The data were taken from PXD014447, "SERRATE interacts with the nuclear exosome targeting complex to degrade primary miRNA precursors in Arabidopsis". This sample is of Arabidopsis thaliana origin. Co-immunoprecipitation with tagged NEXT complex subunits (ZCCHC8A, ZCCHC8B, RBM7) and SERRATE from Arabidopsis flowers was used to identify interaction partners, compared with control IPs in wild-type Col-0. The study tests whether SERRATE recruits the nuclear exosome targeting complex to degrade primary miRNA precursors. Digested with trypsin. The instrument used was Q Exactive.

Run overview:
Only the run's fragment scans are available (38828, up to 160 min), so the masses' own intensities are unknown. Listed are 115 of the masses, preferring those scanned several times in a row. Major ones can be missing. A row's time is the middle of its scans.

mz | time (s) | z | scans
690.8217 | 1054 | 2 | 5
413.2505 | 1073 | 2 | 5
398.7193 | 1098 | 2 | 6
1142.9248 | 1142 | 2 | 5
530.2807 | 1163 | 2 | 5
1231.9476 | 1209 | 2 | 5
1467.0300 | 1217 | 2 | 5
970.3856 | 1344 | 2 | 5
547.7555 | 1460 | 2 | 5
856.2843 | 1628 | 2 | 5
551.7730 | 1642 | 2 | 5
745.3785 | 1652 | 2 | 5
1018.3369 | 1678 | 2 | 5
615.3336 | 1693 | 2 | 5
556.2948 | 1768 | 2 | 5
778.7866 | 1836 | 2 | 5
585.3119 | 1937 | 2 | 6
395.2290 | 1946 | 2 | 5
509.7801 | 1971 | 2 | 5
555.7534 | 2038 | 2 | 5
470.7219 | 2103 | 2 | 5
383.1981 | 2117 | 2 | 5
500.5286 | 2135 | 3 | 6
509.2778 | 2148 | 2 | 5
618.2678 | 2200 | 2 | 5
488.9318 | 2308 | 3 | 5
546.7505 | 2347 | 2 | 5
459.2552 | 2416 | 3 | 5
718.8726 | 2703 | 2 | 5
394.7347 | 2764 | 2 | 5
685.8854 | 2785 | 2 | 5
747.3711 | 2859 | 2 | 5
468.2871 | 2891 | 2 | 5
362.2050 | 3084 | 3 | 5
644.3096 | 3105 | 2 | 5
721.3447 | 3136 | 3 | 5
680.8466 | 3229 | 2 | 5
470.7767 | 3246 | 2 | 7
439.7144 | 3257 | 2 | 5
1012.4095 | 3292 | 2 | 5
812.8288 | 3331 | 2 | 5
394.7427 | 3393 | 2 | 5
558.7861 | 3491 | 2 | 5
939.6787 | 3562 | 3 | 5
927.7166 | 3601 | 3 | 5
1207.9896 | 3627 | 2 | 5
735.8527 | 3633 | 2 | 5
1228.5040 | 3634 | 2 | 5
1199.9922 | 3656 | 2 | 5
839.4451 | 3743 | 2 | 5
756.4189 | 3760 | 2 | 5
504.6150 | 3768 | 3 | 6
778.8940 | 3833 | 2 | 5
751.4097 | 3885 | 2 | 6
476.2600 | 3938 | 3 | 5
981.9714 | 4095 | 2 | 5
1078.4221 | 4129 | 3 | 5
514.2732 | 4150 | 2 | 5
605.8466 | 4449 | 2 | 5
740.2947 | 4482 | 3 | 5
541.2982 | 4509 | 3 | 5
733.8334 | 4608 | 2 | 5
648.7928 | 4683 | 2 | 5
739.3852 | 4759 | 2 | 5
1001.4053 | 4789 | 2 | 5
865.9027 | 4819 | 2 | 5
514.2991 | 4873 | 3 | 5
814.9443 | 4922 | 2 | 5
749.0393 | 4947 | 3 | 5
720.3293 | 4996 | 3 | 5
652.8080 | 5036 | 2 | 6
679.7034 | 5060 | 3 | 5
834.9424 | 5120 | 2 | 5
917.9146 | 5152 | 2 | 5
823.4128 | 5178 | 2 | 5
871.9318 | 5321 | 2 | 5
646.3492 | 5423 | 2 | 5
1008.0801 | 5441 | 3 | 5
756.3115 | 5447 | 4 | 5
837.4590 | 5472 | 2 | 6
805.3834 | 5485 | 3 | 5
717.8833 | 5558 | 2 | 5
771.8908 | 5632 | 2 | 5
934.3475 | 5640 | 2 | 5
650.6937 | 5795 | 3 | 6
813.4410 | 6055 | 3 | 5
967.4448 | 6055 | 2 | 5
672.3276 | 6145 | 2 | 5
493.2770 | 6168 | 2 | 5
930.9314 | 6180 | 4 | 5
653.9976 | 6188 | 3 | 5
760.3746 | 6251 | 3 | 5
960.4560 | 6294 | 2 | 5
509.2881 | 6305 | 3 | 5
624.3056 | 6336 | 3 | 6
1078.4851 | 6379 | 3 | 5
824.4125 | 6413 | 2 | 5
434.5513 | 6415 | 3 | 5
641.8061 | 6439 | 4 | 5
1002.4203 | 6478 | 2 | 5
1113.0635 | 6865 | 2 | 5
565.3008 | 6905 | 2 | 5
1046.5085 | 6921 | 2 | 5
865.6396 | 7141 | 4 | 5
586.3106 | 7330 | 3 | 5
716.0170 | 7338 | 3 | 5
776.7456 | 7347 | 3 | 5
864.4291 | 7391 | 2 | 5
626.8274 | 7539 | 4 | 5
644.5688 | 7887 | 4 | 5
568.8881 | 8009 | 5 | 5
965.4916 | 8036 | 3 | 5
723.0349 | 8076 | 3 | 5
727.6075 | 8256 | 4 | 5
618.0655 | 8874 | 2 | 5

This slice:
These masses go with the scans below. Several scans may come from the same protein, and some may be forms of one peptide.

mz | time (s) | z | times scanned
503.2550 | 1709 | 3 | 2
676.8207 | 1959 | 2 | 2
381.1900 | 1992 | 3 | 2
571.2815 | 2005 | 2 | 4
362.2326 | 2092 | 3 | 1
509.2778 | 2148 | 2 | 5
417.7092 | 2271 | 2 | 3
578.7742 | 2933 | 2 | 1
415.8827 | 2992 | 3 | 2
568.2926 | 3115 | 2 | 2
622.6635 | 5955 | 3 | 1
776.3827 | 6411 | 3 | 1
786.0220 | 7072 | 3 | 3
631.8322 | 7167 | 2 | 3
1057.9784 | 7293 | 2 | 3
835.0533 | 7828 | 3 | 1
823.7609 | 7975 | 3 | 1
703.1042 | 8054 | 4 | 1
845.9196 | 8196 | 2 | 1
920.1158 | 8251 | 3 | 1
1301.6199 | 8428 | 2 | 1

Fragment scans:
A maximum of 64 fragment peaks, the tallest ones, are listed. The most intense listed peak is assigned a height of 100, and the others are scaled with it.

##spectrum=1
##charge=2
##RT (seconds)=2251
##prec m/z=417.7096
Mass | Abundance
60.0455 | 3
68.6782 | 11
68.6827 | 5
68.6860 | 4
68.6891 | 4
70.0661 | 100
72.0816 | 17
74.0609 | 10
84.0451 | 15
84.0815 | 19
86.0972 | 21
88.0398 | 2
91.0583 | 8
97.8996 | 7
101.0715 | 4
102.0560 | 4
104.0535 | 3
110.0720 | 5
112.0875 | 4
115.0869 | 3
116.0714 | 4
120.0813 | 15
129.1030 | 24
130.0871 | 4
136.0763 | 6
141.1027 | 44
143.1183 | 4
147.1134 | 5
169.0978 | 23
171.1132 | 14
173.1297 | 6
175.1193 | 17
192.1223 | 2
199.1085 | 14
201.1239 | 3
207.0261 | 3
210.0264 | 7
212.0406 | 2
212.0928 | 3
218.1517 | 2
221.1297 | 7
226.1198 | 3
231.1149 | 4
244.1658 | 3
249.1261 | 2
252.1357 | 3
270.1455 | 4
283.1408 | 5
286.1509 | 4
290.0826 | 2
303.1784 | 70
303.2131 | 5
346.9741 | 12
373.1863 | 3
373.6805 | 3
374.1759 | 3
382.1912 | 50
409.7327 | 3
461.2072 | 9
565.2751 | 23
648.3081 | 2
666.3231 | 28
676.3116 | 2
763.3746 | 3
Matched peaks:
y1	175.1193
y2	303.1784
y4	565.2751
y4^2	283.1408
y5	666.3231
y6	763.3746
y6^2	382.1912
b2	169.0978
b3	270.1455
y2-NH3	286.1509
y5-H2O	648.3081
y6-H2O^2	373.1863
y6-NH3^2	373.6805
b3-H2O	252.1357
a2	141.1027
internal PT-CO	171.1132
internal PT	199.1085
internal TF-CO	221.1297
internal TF-H2O	231.1149
internal TF	249.1261
internal PTFD	461.2072
Imm-P	70.0661
Imm-T	74.0609
Imm-Q-NH3	84.0451
Imm-D	88.0398
Imm-Q	101.0715
Imm-R-NH3	112.0875
Imm-F	120.0813
Putative peptide: APTFDQR (confident)
Protein: Transcription initiation factor TFIID subunit 15b (TAF15B, Q94KD0)

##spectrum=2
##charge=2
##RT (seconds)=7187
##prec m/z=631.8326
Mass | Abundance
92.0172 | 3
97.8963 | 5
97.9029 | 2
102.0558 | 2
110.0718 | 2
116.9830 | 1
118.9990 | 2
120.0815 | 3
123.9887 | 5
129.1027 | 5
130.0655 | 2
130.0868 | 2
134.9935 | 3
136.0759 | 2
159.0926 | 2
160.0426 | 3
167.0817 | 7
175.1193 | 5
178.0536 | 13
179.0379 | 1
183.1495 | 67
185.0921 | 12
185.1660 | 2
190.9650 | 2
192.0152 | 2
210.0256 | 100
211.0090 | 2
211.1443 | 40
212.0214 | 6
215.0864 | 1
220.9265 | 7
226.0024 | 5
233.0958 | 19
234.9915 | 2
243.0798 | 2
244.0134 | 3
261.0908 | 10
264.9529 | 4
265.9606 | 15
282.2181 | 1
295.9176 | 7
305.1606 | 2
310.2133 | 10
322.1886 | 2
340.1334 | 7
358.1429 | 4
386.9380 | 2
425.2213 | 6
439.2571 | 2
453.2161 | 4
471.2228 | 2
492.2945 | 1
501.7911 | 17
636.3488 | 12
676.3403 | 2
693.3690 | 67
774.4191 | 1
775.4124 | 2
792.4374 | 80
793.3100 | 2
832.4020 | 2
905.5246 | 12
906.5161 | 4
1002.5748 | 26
Matched peaks:
y1	175.1193
y2	322.1886
y4	492.2945
y6	636.3488
y7	693.3690
y8	792.4374
y9	905.5246
y10	1002.5748
y10^2	501.7911
b2	261.0908
b3	358.1429
b4	471.2228
y2-NH3	305.1606
y7-NH3	676.3403
y8-NH3	775.4124
b2-H2O	243.0798
b3-H2O	340.1334
b4-H2O	453.2161
a1	102.0558
a2	233.0958
internal PI-CO	183.1495
internal PI	211.1443
internal PIV	310.2133
Imm-F	120.0815
Putative peptide: EMPIVGGSGLFR (confident)
Protein: Dirigent protein 20 (DIR20, Q9C891)

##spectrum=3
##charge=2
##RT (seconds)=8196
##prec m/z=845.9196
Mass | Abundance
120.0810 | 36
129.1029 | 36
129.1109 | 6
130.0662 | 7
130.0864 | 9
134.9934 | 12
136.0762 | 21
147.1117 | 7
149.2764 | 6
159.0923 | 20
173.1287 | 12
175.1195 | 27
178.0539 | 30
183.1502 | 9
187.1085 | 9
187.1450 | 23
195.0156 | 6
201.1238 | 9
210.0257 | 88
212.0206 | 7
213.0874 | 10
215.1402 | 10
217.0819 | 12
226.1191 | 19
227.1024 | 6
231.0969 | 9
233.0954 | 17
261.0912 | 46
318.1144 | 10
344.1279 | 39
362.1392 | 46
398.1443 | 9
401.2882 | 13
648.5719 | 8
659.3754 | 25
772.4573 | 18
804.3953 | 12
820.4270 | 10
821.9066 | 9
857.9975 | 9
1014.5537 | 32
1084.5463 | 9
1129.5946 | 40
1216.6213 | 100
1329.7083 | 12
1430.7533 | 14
Matched peaks:
y1	175.1195
y3	401.2882
y5	659.3754
y6	772.4573
y9	1014.5537
y10	1129.5946
y11	1216.6213
y12	1329.7083
y13	1430.7533
b2	261.0912
b3	362.1392
b3-H2O	344.1279
a2	233.0954
internal LS-CO	173.1287
internal TL-CO	187.1450
internal LS	201.1238
internal ET-H2O	213.0874
internal TL	215.1402
internal ET	231.0969
Putative peptide: METLSN[Deamidated]GNAIEELLR (leaning); METLSN[Deamidated]GNALEELLR (doubtful)
Leucine and isoleucine cannot be told apart here.
Protein: Protein argonaute 2 (AGO2, Q9SHF3)

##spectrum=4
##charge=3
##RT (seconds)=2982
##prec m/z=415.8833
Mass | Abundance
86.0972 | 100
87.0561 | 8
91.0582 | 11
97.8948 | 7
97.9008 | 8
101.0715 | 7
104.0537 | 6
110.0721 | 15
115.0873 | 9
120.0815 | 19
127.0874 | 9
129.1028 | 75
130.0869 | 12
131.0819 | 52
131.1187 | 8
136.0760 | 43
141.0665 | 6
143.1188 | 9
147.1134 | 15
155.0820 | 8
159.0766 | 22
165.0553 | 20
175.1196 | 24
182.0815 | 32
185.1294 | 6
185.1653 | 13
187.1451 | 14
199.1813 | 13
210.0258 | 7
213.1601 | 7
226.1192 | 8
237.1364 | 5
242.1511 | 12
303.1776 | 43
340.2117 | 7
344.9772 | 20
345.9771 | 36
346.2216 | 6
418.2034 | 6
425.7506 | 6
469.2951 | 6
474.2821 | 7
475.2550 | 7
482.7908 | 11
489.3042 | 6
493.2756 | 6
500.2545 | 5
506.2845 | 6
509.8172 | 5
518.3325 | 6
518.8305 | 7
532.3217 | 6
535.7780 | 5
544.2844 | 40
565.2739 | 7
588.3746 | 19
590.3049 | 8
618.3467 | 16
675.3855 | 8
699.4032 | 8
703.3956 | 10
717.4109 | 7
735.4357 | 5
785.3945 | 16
Against scan 1, the neutral mass is about 411.22 Da heavier. Recurring here: that scan's y1, y2 and y4.
Matched peaks:
y1	175.1196
y2	303.1776
y3	418.2034
y4	565.2739
y9^2	544.2844
b2	159.0766
y9-NH3^2	535.7780
b2-H2O	141.0665
a2	131.0819
Imm-Q	101.0715
Imm-F	120.0815
Putative peptide: SAPRAPTFDQR (confident)
Protein: Transcription initiation factor TFIID subunit 15b (TAF15B, Q94KD0)

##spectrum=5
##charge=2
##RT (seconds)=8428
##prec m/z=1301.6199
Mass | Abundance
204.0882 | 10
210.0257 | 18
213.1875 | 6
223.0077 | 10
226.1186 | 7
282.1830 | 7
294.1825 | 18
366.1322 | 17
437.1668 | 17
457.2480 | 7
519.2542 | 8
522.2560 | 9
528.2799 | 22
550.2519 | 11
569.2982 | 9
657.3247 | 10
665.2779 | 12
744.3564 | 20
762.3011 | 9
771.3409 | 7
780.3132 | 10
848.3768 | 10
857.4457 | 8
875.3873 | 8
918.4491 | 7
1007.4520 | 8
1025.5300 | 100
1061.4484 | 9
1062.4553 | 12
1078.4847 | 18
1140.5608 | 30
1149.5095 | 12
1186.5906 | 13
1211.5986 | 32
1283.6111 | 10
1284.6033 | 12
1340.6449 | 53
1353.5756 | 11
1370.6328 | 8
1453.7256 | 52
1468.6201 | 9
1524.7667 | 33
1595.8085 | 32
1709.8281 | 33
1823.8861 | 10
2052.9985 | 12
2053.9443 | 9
Matched peaks:
y2	294.1825
y3	457.2480
y4	528.2799
y5	657.3247
y6	744.3564
y7	857.4457
y9	1025.5300
y10	1140.5608
y11	1211.5986
y12	1340.6449
y13	1453.7256
y14	1524.7667
y15	1595.8085
y16	1709.8281
y19	2052.9985
b3	366.1322
b4	437.1668
b5	550.2519
b6	665.2779
b7	780.3132
b10	1078.4847
b11	1149.5095
b7-H2O	762.3011
b8-H2O	875.3873
b10-NH3	1061.4484
a5	522.2560
internal PAL	282.1830
internal PALSEA	569.2982
b10-NH3+i	1062.4553
Putative peptide: YSDALDDLNAAIEADPALSEAYFK (confident)
Protein: DnaJ protein P58IPK homolog (P58IPK, Q9LYW9)

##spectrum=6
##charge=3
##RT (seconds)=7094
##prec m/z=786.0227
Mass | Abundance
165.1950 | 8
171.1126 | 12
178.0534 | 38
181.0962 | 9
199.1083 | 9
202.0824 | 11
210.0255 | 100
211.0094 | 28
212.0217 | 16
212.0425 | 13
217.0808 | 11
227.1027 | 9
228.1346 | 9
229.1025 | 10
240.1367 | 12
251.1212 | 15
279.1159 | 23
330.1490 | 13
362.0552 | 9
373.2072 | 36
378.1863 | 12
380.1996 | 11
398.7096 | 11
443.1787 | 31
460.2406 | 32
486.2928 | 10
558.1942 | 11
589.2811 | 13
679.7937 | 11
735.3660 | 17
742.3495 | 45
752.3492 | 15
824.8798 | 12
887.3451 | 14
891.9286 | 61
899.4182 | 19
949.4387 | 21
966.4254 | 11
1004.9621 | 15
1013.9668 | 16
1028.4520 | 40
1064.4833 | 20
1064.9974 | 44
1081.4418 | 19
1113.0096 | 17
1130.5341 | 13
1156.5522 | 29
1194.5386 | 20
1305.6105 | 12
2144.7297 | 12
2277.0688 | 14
Matched peaks:
y3	373.2072
y4	460.2406
y5	589.2811
y6	752.3492
y7	899.4182
y8	1028.4520
y9	1156.5522
y12^2	735.3660
y15^2	891.9286
y16^2	949.4387
y17^2	1013.9668
y18^2	1064.4833
y19^2	1113.0096
b2	229.1025
b3	330.1490
b8	887.3451
y17-H2O^2	1004.9621
internal PTED	443.1787
Putative peptide: MPTEDPTDEALKEFYESPEK (confident)
Protein: Lipoxygenase 2, chloroplastic (LOX2, P38418)

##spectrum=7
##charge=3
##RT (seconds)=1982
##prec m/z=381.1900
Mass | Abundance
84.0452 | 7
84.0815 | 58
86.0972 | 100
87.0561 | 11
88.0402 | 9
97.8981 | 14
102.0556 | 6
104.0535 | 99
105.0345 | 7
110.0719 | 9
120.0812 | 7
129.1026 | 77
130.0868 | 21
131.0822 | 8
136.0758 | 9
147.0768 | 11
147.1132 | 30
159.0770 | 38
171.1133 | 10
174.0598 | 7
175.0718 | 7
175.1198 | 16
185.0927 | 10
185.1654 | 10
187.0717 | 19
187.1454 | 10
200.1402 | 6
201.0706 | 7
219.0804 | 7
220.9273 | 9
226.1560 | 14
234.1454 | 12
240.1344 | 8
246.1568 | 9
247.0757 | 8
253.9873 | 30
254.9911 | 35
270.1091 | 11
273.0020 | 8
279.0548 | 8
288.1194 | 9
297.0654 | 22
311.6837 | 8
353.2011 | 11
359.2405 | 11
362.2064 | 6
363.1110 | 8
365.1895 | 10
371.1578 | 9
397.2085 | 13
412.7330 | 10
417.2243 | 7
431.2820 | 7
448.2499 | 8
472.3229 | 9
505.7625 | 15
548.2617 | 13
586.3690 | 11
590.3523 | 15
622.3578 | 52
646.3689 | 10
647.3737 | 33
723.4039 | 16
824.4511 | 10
Matched peaks:
y1	147.1132
y2	234.1454
y3	397.2085
y5	622.3578
y5^2	311.6837
y6	723.4039
y6^2	362.2064
y7	824.4511
y7^2	412.7330
y8^2	448.2499
y9^2	505.7625
b2	247.0757
y1-H2O	129.1026
y1-NH3	130.0868
y6-H2O^2	353.2011
a2	219.0804
internal DAT-H2O	270.1091
internal DAT	288.1194
Imm-K-NH3	84.0815
Imm-D	88.0402
Imm-M	104.0535
Imm-Y	136.0758
Putative peptide: MDATTPKYSK (confident)
Protein: Elongation factor 1-alpha 1 (A1, P0DH99)

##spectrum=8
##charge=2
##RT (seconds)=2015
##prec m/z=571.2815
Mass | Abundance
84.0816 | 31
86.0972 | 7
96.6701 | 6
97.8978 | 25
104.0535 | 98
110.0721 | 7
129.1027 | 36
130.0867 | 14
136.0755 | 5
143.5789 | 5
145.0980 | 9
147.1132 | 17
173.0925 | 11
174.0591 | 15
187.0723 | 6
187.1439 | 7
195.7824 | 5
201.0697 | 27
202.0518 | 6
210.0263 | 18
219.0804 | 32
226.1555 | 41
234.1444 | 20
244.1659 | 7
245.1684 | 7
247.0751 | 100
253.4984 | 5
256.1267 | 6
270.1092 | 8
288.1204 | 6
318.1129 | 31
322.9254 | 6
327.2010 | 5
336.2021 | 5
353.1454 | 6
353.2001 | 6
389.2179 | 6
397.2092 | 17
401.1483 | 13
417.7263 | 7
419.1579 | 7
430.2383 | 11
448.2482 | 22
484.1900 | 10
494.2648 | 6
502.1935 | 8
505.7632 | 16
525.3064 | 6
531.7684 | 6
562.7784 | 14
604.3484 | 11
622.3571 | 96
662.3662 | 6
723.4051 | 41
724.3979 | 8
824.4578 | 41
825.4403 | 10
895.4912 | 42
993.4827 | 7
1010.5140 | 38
The same neutral mass as scan 7, in a different charge state. Shared peaks include scan 7's y1, y2, y3, y5, y6, y7, y8^2 and y9^2.
Matched peaks:
y1	147.1132
y2	234.1444
y3	397.2092
y4	525.3064
y5	622.3571
y6	723.4051
y7	824.4578
y8	895.4912
y8^2	448.2482
y9	1010.5140
y9^2	505.7632
b2	247.0751
b3	318.1129
b4	419.1579
y1-H2O	129.1027
y1-NH3	130.0867
y5-H2O	604.3484
y6-H2O^2	353.2001
y9-NH3	993.4827
b4-H2O	401.1483
b5-H2O	502.1935
a2	219.0804
internal AT-CO	145.0980
internal AT	173.0925
internal DA	187.0723
internal PK	226.1555
internal DAT-H2O	270.1092
internal DAT	288.1204
internal TPK	327.2010
internal PKY	389.2179
Imm-K-NH3	84.0816
Imm-M	104.0535
Imm-Y	136.0755
Putative peptide: MDATTPKYSK (confident)
Protein: Elongation factor 1-alpha 1 (A1, P0DH99)

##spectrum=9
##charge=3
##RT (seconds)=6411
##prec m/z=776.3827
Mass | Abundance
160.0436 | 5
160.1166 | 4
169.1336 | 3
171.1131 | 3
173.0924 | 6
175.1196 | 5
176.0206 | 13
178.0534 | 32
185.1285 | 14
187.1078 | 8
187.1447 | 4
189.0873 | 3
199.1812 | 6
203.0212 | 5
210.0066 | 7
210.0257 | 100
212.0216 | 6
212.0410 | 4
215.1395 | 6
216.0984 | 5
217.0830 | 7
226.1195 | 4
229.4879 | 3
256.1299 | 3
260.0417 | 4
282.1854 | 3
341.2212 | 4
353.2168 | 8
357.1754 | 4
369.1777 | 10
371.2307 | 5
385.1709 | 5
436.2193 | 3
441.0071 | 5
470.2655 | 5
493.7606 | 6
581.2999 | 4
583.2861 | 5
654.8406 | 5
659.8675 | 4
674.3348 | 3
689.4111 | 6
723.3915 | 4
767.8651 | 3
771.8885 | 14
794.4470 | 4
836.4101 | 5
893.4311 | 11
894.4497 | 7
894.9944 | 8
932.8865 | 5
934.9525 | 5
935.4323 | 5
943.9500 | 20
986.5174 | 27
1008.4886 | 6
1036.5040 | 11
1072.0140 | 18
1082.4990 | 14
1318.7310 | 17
Matched peaks:
y1	175.1196
y6	689.4111
y11^2	581.2999
y12^2	654.8406
y14^2	771.8885
y15^2	836.4101
y16^2	893.4311
y17^2	943.9500
y19^2	1036.5040
y20^2	1072.0140
b2	185.1285
y17-H2O^2	934.9525
y17-NH3^2	935.4323
Putative peptide: ALAGQTNESFFTANADALSSRR (fairly confident)
Protein: 5-methyltetrahydropteroyltriglutamate--homocysteine methyltransferase 2 (MS2, Q9SRV5)

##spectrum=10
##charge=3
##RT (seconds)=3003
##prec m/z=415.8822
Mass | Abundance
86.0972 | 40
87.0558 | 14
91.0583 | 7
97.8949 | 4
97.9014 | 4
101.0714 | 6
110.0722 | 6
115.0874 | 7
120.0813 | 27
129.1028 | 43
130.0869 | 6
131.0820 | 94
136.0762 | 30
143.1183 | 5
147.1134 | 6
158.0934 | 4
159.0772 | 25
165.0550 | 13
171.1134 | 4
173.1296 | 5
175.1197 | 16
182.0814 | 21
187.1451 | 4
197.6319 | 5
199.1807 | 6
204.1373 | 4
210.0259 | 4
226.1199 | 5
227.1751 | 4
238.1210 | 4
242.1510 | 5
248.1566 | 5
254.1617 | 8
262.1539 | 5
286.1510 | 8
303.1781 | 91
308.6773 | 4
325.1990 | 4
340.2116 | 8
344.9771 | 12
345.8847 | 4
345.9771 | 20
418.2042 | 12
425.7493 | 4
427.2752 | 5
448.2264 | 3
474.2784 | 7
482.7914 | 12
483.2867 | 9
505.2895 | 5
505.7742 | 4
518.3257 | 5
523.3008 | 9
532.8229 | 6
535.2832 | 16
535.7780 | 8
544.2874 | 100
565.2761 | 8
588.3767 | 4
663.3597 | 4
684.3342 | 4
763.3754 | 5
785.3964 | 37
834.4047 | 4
Same precursor as scan 4 and at about the same time. Shared peaks include that scan's b2, y1, y2, y3, y4 and y9^2.
Matched peaks:
y1	175.1197
y2	303.1781
y3	418.2042
y4	565.2761
y6	763.3754
y7	834.4047
y9^2	544.2874
b2	159.0772
y1-NH3	158.0934
y2-NH3	286.1510
y9-H2O^2	535.2832
y9-NH3^2	535.7780
b3-H2O	238.1210
b7-H2O	663.3597
a2	131.0820
internal PR	254.1617
internal APR	325.1990
internal PRAPT	523.3008
Imm-Q	101.0714
Imm-F	120.0813
Putative peptide: SAPRAPTFDQR (confident)
Protein: Transcription initiation factor TFIID subunit 15b (TAF15B, Q94KD0)

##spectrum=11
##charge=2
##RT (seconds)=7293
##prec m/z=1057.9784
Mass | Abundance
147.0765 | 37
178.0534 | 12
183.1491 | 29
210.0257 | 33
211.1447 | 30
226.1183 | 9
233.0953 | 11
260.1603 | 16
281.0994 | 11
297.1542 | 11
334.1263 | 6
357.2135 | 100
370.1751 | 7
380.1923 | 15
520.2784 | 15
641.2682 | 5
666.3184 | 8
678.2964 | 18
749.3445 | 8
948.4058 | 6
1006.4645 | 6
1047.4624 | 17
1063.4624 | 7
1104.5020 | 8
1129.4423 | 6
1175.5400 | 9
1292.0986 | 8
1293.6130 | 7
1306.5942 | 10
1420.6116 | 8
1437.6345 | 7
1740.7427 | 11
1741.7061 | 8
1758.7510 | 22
Matched peaks:
y1	147.0765
y2	260.1603
y3	357.2135
y4	520.2784
b11	1104.5020
b12	1175.5400
b13	1306.5942
b14	1437.6345
b17	1758.7510
b3-H2O	226.1183
b14-NH3	1420.6116
b17-H2O	1740.7427
b17-NH3	1741.7061
internal PL-CO	183.1491
internal PL	211.1447
internal AMM	334.1263
Putative peptide: GVSEDTGKC[Carbamidomethyl]GIAMMASYPLQ (fairly confident)
Protein: Uncharacterized protein (At1g06260, A0A654E8A8)

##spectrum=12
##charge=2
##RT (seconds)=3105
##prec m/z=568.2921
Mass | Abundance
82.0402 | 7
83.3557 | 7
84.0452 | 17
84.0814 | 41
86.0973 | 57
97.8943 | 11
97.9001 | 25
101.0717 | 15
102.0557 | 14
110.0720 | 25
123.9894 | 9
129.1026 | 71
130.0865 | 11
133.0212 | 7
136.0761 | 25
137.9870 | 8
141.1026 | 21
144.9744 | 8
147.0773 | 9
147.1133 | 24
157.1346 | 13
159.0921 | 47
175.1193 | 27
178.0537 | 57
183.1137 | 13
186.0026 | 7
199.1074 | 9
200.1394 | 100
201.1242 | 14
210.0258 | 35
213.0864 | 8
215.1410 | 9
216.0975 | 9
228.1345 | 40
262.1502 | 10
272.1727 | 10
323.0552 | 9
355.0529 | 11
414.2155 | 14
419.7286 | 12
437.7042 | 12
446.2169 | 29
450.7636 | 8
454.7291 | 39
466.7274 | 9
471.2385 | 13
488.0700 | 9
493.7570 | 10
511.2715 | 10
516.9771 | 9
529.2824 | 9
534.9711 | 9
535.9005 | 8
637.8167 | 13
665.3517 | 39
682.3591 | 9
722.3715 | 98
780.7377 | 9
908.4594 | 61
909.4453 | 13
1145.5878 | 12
Matched peaks:
y1	175.1193
y5	665.3517
y6	722.3715
y7	908.4594
y7^2	454.7291
y8^2	511.2715
b2	228.1345
b3	414.2155
b4	471.2385
y7-NH3^2	446.2169
a2	200.1394
Imm-Q-NH3	84.0452
Imm-L/I	86.0973
Imm-Q	101.0717
Imm-H	110.0720
Imm-W	159.0921
Putative peptide: NLWGPQHQR (confident)
Protein: Probable xyloglucan endotransglucosylase/hydrolase protein 32 (XTH32, Q9SJL9)

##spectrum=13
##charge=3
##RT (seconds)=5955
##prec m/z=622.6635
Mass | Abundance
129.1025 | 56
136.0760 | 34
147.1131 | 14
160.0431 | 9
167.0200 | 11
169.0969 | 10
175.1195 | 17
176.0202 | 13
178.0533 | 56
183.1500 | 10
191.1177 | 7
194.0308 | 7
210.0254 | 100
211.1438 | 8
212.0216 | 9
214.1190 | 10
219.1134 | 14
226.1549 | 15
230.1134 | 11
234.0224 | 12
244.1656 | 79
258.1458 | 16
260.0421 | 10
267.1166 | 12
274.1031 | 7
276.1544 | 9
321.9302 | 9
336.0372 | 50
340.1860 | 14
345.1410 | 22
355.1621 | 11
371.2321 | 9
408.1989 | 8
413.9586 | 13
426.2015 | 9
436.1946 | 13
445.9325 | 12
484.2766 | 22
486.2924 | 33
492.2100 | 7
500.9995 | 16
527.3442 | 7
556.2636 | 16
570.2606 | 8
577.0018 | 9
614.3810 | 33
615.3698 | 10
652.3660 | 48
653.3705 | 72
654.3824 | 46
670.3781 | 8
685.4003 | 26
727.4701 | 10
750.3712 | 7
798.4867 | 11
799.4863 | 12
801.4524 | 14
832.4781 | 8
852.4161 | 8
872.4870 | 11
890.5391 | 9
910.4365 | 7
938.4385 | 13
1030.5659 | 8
Matched peaks:
y1	147.1131
y2	244.1656
y6	614.3810
y7	727.4701
y8	890.5391
b4	436.1946
b10^2	570.2606
y1-H2O	129.1025
y2-H2O	226.1549
a4	408.1989
Imm-Y	136.0760
Putative peptide: [Acetyl]-AANHPKDEAYLSAVIPK (fairly confident)
Protein: Threonine--tRNA ligase, mitochondrial 1 (THRRS, O04630)

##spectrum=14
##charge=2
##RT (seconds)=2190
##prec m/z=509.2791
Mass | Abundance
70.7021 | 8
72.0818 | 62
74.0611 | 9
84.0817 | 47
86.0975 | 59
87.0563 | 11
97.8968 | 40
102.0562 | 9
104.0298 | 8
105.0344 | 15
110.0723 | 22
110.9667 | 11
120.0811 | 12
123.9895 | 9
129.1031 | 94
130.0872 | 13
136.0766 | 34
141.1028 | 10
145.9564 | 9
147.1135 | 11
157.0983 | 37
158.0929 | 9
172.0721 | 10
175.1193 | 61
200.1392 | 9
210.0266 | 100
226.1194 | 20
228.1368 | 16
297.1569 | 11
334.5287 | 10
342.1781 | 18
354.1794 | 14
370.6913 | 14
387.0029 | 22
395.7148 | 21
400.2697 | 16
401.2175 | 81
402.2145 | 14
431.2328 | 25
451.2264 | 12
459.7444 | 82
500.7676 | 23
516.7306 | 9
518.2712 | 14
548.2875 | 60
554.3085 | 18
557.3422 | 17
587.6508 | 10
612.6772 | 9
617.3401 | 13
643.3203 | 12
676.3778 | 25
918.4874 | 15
Matched peaks:
y1	175.1193
y3	401.2175
y4	548.2875
y5	676.3778
y6^2	395.7148
y7^2	431.2328
y8	918.4874
y8^2	459.7444
b2	157.0983
b3	228.1368
b4	342.1781
b6	617.3401
y1-NH3	158.0929
y8-NH3^2	451.2264
a2	129.1031
a3	200.1392
precursor-NH3^2	500.7676
Imm-V	72.0818
Imm-K-NH3	84.0817
Imm-N	87.0563
Imm-E	102.0562
Imm-F	120.0811
Putative peptide: VGANKFPER (confident)
Protein: Aquaporin PIP1-2 (PIP1-2, Q06611) (or a close relative)

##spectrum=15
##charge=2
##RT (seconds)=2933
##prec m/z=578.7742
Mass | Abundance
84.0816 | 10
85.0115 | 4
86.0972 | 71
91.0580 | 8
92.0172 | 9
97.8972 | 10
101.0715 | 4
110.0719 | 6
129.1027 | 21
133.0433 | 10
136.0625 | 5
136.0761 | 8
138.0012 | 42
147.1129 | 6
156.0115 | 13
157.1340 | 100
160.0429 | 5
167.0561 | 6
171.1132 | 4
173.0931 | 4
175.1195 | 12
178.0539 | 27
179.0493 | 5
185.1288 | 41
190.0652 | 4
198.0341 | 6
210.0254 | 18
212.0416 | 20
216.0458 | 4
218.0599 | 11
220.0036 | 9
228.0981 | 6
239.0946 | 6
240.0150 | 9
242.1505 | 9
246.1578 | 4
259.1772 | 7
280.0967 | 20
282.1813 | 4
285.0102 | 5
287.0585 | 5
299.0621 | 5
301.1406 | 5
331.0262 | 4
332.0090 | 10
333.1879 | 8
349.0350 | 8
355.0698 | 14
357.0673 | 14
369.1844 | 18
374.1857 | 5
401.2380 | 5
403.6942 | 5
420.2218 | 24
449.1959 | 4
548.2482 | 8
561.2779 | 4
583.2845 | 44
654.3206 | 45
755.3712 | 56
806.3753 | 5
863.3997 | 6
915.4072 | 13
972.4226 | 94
Matched peaks:
y1	175.1195
y2	246.1578
y3	333.1879
y4	420.2218
y5	583.2845
y6	654.3206
y7	755.3712
y8	915.4072
y9	972.4226
b2	185.1288
b3	242.1505
y7-H2O^2	369.1844
y8-H2O^2	449.1959
a2	157.1340
internal LG	171.1132
internal TA	173.0931
internal GC[Carbamidomethyl]-CO	190.0652
internal GC[Carbamidomethyl]	218.0599
Imm-L/I	86.0972
Imm-C(cam)	133.0433
Imm-Y	136.0761
Putative peptide: ALGC[Carbamidomethyl]TAYSSAR (confident)
Protein: Probable xyloglucan endotransglucosylase/hydrolase protein 32 (XTH32, Q9SJL9)

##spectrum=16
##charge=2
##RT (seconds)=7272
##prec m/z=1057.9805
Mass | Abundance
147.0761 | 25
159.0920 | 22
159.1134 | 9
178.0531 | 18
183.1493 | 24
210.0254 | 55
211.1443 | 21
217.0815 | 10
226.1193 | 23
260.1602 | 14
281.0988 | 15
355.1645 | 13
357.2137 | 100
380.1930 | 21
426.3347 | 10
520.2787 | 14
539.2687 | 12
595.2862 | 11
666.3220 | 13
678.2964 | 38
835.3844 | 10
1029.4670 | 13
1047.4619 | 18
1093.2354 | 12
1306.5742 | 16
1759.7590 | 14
The same precursor as scan 11 and at about the same time. Recurring here: scan 11's b13, y1, y2, y3 and y4.
Matched peaks:
y1	147.0761
y2	260.1602
y3	357.2137
y4	520.2787
y19^2	1029.4670
b13	1306.5742
b3-H2O	226.1193
b4-H2O	355.1645
Putative peptide: GVSEDTGKC[Carbamidomethyl]GIAMMASYPLQ (fairly confident)
Protein: Uncharacterized protein (At1g06260, A0A654E8A8)

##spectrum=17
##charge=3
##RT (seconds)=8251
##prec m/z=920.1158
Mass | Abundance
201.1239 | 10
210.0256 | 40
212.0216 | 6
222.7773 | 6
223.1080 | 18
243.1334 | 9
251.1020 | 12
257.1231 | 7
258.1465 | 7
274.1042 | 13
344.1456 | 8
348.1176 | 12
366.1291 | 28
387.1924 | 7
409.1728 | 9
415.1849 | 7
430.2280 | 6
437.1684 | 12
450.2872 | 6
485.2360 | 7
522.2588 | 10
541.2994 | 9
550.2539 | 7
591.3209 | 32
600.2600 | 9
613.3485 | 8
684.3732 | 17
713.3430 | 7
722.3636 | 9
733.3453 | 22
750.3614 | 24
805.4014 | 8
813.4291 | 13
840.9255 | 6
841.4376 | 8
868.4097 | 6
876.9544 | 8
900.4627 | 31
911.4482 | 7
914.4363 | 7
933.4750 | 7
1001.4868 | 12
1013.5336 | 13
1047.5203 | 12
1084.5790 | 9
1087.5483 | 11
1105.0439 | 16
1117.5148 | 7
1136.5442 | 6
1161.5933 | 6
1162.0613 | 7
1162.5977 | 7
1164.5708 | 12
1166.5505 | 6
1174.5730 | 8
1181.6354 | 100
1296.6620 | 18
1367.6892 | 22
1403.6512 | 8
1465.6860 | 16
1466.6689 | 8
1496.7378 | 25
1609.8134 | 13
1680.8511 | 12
Relative to scan 5, the neutral mass is about 156.10 Da heavier. Recurring here: scan 5's b3, b4 and b5. Shifted by that mass: that scan's y2 to 450.2872 (y3 here), y3 to 613.3485 (y4 here), y4 to 684.3732 (y5 here), y5 to 813.4291 (y6 here), y6 to 900.4627 (y7 here).
Matched peaks:
y3	450.2872
y4	613.3485
y5	684.3732
y6	813.4291
y7	900.4627
y8	1013.5336
y9	1084.5790
y10	1181.6354
y10^2	591.3209
y11	1296.6620
y12	1367.6892
y13	1496.7378
y14	1609.8134
y14^2	805.4014
y15	1680.8511
y15^2	840.9255
y17^2	933.4750
y19^2	1047.5203
y20^2	1105.0439
y21^2	1161.5933
b2	251.1020
b3	366.1291
b4	437.1684
b5	550.2539
b3-H2O	348.1176
a2	223.1080
a4	409.1728
a5	522.2588
precursor-NH3^3	914.4363
internal LS	201.1239
internal IE	243.1334
internal NAA	257.1231
internal SDA	274.1042
internal LDD	344.1456
internal DALD	415.1849
Putative peptide: YSDALDDLNAAIEADPALSEAYFKR (confident)
Protein: DnaJ protein P58IPK homolog (P58IPK, Q9LYW9)

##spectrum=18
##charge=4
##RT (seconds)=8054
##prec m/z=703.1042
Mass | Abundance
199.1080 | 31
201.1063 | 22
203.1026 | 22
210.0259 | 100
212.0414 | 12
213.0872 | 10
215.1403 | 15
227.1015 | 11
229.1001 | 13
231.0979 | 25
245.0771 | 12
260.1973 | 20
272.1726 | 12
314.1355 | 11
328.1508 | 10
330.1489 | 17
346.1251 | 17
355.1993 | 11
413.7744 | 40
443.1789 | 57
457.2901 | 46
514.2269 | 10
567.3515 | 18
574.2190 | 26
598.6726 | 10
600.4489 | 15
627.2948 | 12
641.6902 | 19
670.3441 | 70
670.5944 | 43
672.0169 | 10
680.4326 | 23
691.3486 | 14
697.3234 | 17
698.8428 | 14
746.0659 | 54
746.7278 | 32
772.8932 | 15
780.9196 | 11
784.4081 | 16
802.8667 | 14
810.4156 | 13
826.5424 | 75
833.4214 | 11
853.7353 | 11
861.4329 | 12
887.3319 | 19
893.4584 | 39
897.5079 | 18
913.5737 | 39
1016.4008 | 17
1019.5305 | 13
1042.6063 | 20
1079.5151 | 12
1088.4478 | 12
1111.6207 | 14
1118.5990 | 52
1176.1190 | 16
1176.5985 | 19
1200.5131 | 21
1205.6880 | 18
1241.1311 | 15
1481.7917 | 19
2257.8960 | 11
Compared with scan 6, the neutral mass is about 453.34 Da heavier. Recurring here: that scan's b2 and b3. Shifted by that mass: scan 6's y3 to 826.5424 (y7 here), y4 to 913.5737 (y8 here), y5 to 1042.6063 (y9 here), y6 to 1205.6880 (y10 here), y8 to 1481.7917 (y12 here).
Matched peaks:
y2	260.1973
y5	600.4489
y7	826.5424
y7^2	413.7744
y8	913.5737
y8^2	457.2901
y9	1042.6063
y10	1205.6880
y12	1481.7917
y15^2	897.5079
y15^3	598.6726
y16^3	641.6902
y17^2	1019.5305
y19^2	1118.5990
y19^3	746.0659
y20^2	1176.1190
y20^3	784.4081
y23^3	893.4584
y23^4	670.3441
b2	229.1001
b3	330.1489
b5	574.2190
b9	1016.4008
b11	1200.5131
b14^2	802.8667
a2	201.1063
precursor-NH3^4	698.8428
internal PT	199.1080
internal TE-CO	203.1026
internal DP	213.0872
internal PE	227.1015
internal TE	231.0979
internal ED	245.0771
internal DPT	314.1355
internal PTE	328.1508
internal TED	346.1251
internal PEK	355.1993
internal PTED	443.1789
internal PEKVL	567.3515
internal PEKVLL	680.4326
y23^4+i	670.5944
Putative peptide: MPTEDPTDEALKEFYESPEKVLLK (confident)
Protein: Lipoxygenase 2, chloroplastic (LOX2, P38418)

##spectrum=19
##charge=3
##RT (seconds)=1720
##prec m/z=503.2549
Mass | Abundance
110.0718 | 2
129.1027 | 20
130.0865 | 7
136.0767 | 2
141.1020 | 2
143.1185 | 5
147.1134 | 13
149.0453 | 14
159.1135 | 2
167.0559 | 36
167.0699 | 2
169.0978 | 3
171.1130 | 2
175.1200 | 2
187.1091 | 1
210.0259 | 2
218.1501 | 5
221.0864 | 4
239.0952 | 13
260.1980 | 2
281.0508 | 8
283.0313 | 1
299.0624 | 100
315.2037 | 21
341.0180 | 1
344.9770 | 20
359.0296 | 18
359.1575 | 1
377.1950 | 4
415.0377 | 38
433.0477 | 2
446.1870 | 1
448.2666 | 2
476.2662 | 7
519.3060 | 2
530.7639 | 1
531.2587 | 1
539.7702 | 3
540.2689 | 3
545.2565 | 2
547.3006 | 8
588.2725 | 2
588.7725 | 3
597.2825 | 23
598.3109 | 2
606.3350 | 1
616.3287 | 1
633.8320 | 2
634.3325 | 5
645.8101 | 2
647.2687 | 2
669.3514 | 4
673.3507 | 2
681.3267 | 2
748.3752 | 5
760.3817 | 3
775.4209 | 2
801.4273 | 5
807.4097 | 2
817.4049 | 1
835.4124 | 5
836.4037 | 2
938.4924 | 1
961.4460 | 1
Matched peaks:
y1	147.1134
y2	218.1501
y3	315.2037
y5	545.2565
y6	673.3507
y7	760.3817
b3	377.1950
b4	476.2662
b5	547.3006
b6	634.3325
b7	748.3752
b8	835.4124
b10^2	539.7702
b11^2	597.2825
b12^2	645.8101
b13^2	681.3267
y1-H2O	129.1027
y1-NH3	130.0865
b6-H2O	616.3287
b8-H2O	817.4049
b10-H2O^2	530.7639
b10-NH3^2	531.2587
b11-H2O^2	588.2725
b11-NH3^2	588.7725
a4	448.2666
a5	519.3060
a6	606.3350
a8	807.4097
internal KDD	359.1575
internal SKDD	446.1870
Imm-Y	136.0767
b10^2+i	540.2689
Putative peptide: RGYVASNSKDDPAK (confident)
Protein: Elongation factor 1-alpha 1 (A1, P0DH99)

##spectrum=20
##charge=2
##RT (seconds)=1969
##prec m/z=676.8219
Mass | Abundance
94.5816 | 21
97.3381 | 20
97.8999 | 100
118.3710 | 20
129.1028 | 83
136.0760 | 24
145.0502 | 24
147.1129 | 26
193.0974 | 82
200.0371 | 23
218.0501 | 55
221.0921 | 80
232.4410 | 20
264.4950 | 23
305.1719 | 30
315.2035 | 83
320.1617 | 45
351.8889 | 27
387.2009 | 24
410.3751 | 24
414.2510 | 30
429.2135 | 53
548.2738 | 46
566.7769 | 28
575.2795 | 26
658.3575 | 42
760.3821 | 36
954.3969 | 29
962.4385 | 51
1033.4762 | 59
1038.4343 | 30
Compared with scan 19, this peptide measures about 155.11 Da lighter. The peaks in common include that scan's y1, y3 and y7.
Matched peaks:
y1	147.1129
y3	315.2035
y7	760.3821
y9	962.4385
y10	1033.4762
y11^2	566.7769
b2	221.0921
b3	320.1617
b10	1038.4343
y1-H2O	129.1028
a2	193.0974
Imm-Y	136.0760
Putative peptide: GYVASN[Deamidated]SKDDPAK (confident)
Protein: Elongation factor 1-alpha 1 (A1, P0DH99)

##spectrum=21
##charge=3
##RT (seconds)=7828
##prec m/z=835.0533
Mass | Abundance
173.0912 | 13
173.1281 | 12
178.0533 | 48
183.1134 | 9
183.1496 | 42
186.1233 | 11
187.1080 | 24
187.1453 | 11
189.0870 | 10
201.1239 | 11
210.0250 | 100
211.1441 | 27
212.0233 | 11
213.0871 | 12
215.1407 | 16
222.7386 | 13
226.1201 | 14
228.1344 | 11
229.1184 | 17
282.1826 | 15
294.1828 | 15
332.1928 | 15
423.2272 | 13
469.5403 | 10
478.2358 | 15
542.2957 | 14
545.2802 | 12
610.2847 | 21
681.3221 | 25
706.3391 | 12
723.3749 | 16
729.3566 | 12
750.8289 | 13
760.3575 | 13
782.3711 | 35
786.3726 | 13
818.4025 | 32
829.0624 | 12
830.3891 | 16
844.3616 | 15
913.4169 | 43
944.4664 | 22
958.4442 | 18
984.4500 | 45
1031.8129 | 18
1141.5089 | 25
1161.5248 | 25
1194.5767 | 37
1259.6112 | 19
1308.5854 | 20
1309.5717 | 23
Matched peaks:
y3	332.1928
y5	610.2847
y6	681.3221
y7	782.3711
y8	913.4169
y9	984.4500
y11	1194.5767
b6	706.3391
b10	1161.5248
b11	1308.5854
b2-H2O	226.1201
b14-H2O^2	786.3726
internal PLA	282.1826
Putative peptide: DKVFTDNPDEFPLAMTAYDGQK with an M+1 precursor (fairly confident)
Protein: Protein argonaute 2 (AGO2, Q9SHF3)

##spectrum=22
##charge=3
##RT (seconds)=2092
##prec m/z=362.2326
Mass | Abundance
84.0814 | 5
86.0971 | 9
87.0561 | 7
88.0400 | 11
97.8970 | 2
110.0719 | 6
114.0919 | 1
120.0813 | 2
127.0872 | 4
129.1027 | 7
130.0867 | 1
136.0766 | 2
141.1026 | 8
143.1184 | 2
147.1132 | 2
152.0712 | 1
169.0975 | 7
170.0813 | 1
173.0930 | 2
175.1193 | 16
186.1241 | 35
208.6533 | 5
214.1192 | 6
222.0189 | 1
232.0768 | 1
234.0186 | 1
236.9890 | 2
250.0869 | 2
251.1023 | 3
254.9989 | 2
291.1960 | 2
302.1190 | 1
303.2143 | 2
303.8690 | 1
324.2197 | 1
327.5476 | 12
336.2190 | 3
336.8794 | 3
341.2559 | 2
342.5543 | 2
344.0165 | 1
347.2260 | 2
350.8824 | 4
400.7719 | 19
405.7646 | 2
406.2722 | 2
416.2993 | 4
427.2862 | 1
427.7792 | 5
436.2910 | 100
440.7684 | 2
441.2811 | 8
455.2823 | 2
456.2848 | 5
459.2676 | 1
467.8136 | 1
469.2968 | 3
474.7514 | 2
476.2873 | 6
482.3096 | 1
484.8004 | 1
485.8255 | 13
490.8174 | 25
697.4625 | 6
Matched peaks:
y1	175.1193
y2	303.2143
y3	416.2993
y3^2	208.6533
y6^2	400.7719
y7^2	436.2910
y7^3	291.1960
y8^2	485.8255
y8^3	324.2197
b2	214.1192
y7-H2O^2	427.2862
y7-NH3^2	427.7792
a1	87.0561
a2	186.1241
internal AVK[Trimethyl]	341.2559
internal AVK[Trimethyl]D	456.2848
Imm-K-NH3	84.0814
Imm-L/I	86.0971
Imm-D	88.0400
Putative peptide: NVAVK[Trimethyl]DLKR (fairly confident)
Protein: Elongation factor 1-alpha 1 (A1, P0DH99)

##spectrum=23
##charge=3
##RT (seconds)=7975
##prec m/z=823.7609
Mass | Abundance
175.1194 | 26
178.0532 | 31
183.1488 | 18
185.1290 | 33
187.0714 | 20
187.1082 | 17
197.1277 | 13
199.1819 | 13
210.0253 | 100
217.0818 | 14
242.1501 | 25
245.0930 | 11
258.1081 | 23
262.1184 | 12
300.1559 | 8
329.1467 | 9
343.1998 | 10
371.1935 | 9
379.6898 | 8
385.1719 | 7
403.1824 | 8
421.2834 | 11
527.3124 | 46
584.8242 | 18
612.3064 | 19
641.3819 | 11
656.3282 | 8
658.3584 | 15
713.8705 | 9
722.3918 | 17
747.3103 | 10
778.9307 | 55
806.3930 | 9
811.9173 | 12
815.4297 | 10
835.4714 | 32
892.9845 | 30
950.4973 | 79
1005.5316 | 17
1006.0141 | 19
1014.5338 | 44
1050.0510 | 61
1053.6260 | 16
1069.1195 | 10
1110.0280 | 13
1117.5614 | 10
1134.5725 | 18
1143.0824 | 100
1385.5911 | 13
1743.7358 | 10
Matched peaks:
y1	175.1194
y9	1053.6260
y9^2	527.3124
y10^2	584.8242
y11^2	658.3584
y12^2	722.3918
y13^2	778.9307
y14^2	835.4714
y15^2	892.9845
y16^2	950.4973
y17^2	1014.5338
y18^2	1050.0510
y20^2	1143.0824
b2	185.1290
b3	242.1501
b4	371.1935
y12-NH3^2	713.8705
y17-H2O^2	1005.5316
y17-NH3^2	1006.0141
y20-NH3^2	1134.5725
a4	343.1998
internal GE	187.0714
internal PV	197.1277
internal GEA	258.1081
internal LGE	300.1559
internal EAQ	329.1467
Putative peptide: ALGEAQDDILQFDAPVLINRDR (confident)
Protein: Lipoxygenase 2, chloroplastic (LOX2, P38418)

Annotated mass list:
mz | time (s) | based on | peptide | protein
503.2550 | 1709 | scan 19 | RGYVASNSKDDPAK | A1
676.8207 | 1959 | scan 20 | GYVASN[Deamidated]SKDDPAK | A1
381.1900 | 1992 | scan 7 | MDATTPKYSK | A1
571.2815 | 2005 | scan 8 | MDATTPKYSK | A1
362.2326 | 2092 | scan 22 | NVAVK[Trimethyl]DLKR | A1
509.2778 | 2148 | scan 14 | VGANKFPER | PIP1-2 (or a close relative)
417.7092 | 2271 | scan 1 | APTFDQR | TAF15B
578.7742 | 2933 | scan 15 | ALGC[Carbamidomethyl]TAYSSAR | XTH32
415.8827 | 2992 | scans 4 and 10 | SAPRAPTFDQR | TAF15B
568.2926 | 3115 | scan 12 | NLWGPQHQR | XTH32
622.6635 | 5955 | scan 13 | [Acetyl]-AANHPKDEAYLSAVIPK | THRRS
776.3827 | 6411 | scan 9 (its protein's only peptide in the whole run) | ALAGQTNESFFTANADALSSRR | MS2 (rests on one peptide)
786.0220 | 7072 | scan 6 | MPTEDPTDEALKEFYESPEK | LOX2
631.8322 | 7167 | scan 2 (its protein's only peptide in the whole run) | EMPIVGGSGLFR | DIR20 (rests on one peptide)
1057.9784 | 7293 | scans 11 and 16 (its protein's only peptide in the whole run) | GVSEDTGKC[Carbamidomethyl]GIAMMASYPLQ | Uncharacterized protein (A0A654E8A8) (rests on one peptide)
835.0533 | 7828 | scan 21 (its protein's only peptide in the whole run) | DKVFTDNPDEFPLAMTAYDGQK with an M+1 precursor | AGO2 (rests on one peptide)
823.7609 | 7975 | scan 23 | ALGEAQDDILQFDAPVLINRDR | LOX2
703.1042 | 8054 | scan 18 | MPTEDPTDEALKEFYESPEKVLLK | LOX2
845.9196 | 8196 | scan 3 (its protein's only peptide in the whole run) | METLSN[Deamidated]GNAIEELLR (I or L uncertain) | AGO2 (rests on one peptide)
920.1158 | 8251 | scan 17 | YSDALDDLNAAIEADPALSEAYFKR | P58IPK
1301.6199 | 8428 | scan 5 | YSDALDDLNAAIEADPALSEAYFK | P58IPK

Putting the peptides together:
- Scans 1, 4 and 10: 2 peptides of Transcription initiation factor TFIID subunit 15b (TAF15B, Q94KD0). These scans cover residues 372-382 of its 422 residues.
- Scans 3 and 21: 2 peptides of Protein argonaute 2 (AGO2, Q9SHF3). These scans cover residues 219-240 and 635-649 of its 1014 residues.
- Scans 5 and 17: 2 peptides of DnaJ protein P58IPK homolog (P58IPK, Q9LYW9). These scans cover residues 66-90 of its 482 residues.
- Scans 6, 18 and 23: 3 peptides of Lipoxygenase 2, chloroplastic (LOX2, P38418). These scans cover residues 370-391 and 771-794 of its 896 residues.
- Scans 7, 8, 19, 20 and 22: 4 peptides of Elongation factor 1-alpha 1 (A1, P0DH99). These scans cover residues 155-164 and 302-323 of its 449 residues.
- Scans 12 and 15: 2 peptides of Probable xyloglucan endotransglucosylase/hydrolase protein 32 (XTH32, Q9SJL9). These scans cover residues 49-57 and 239-249 of its 299 residues.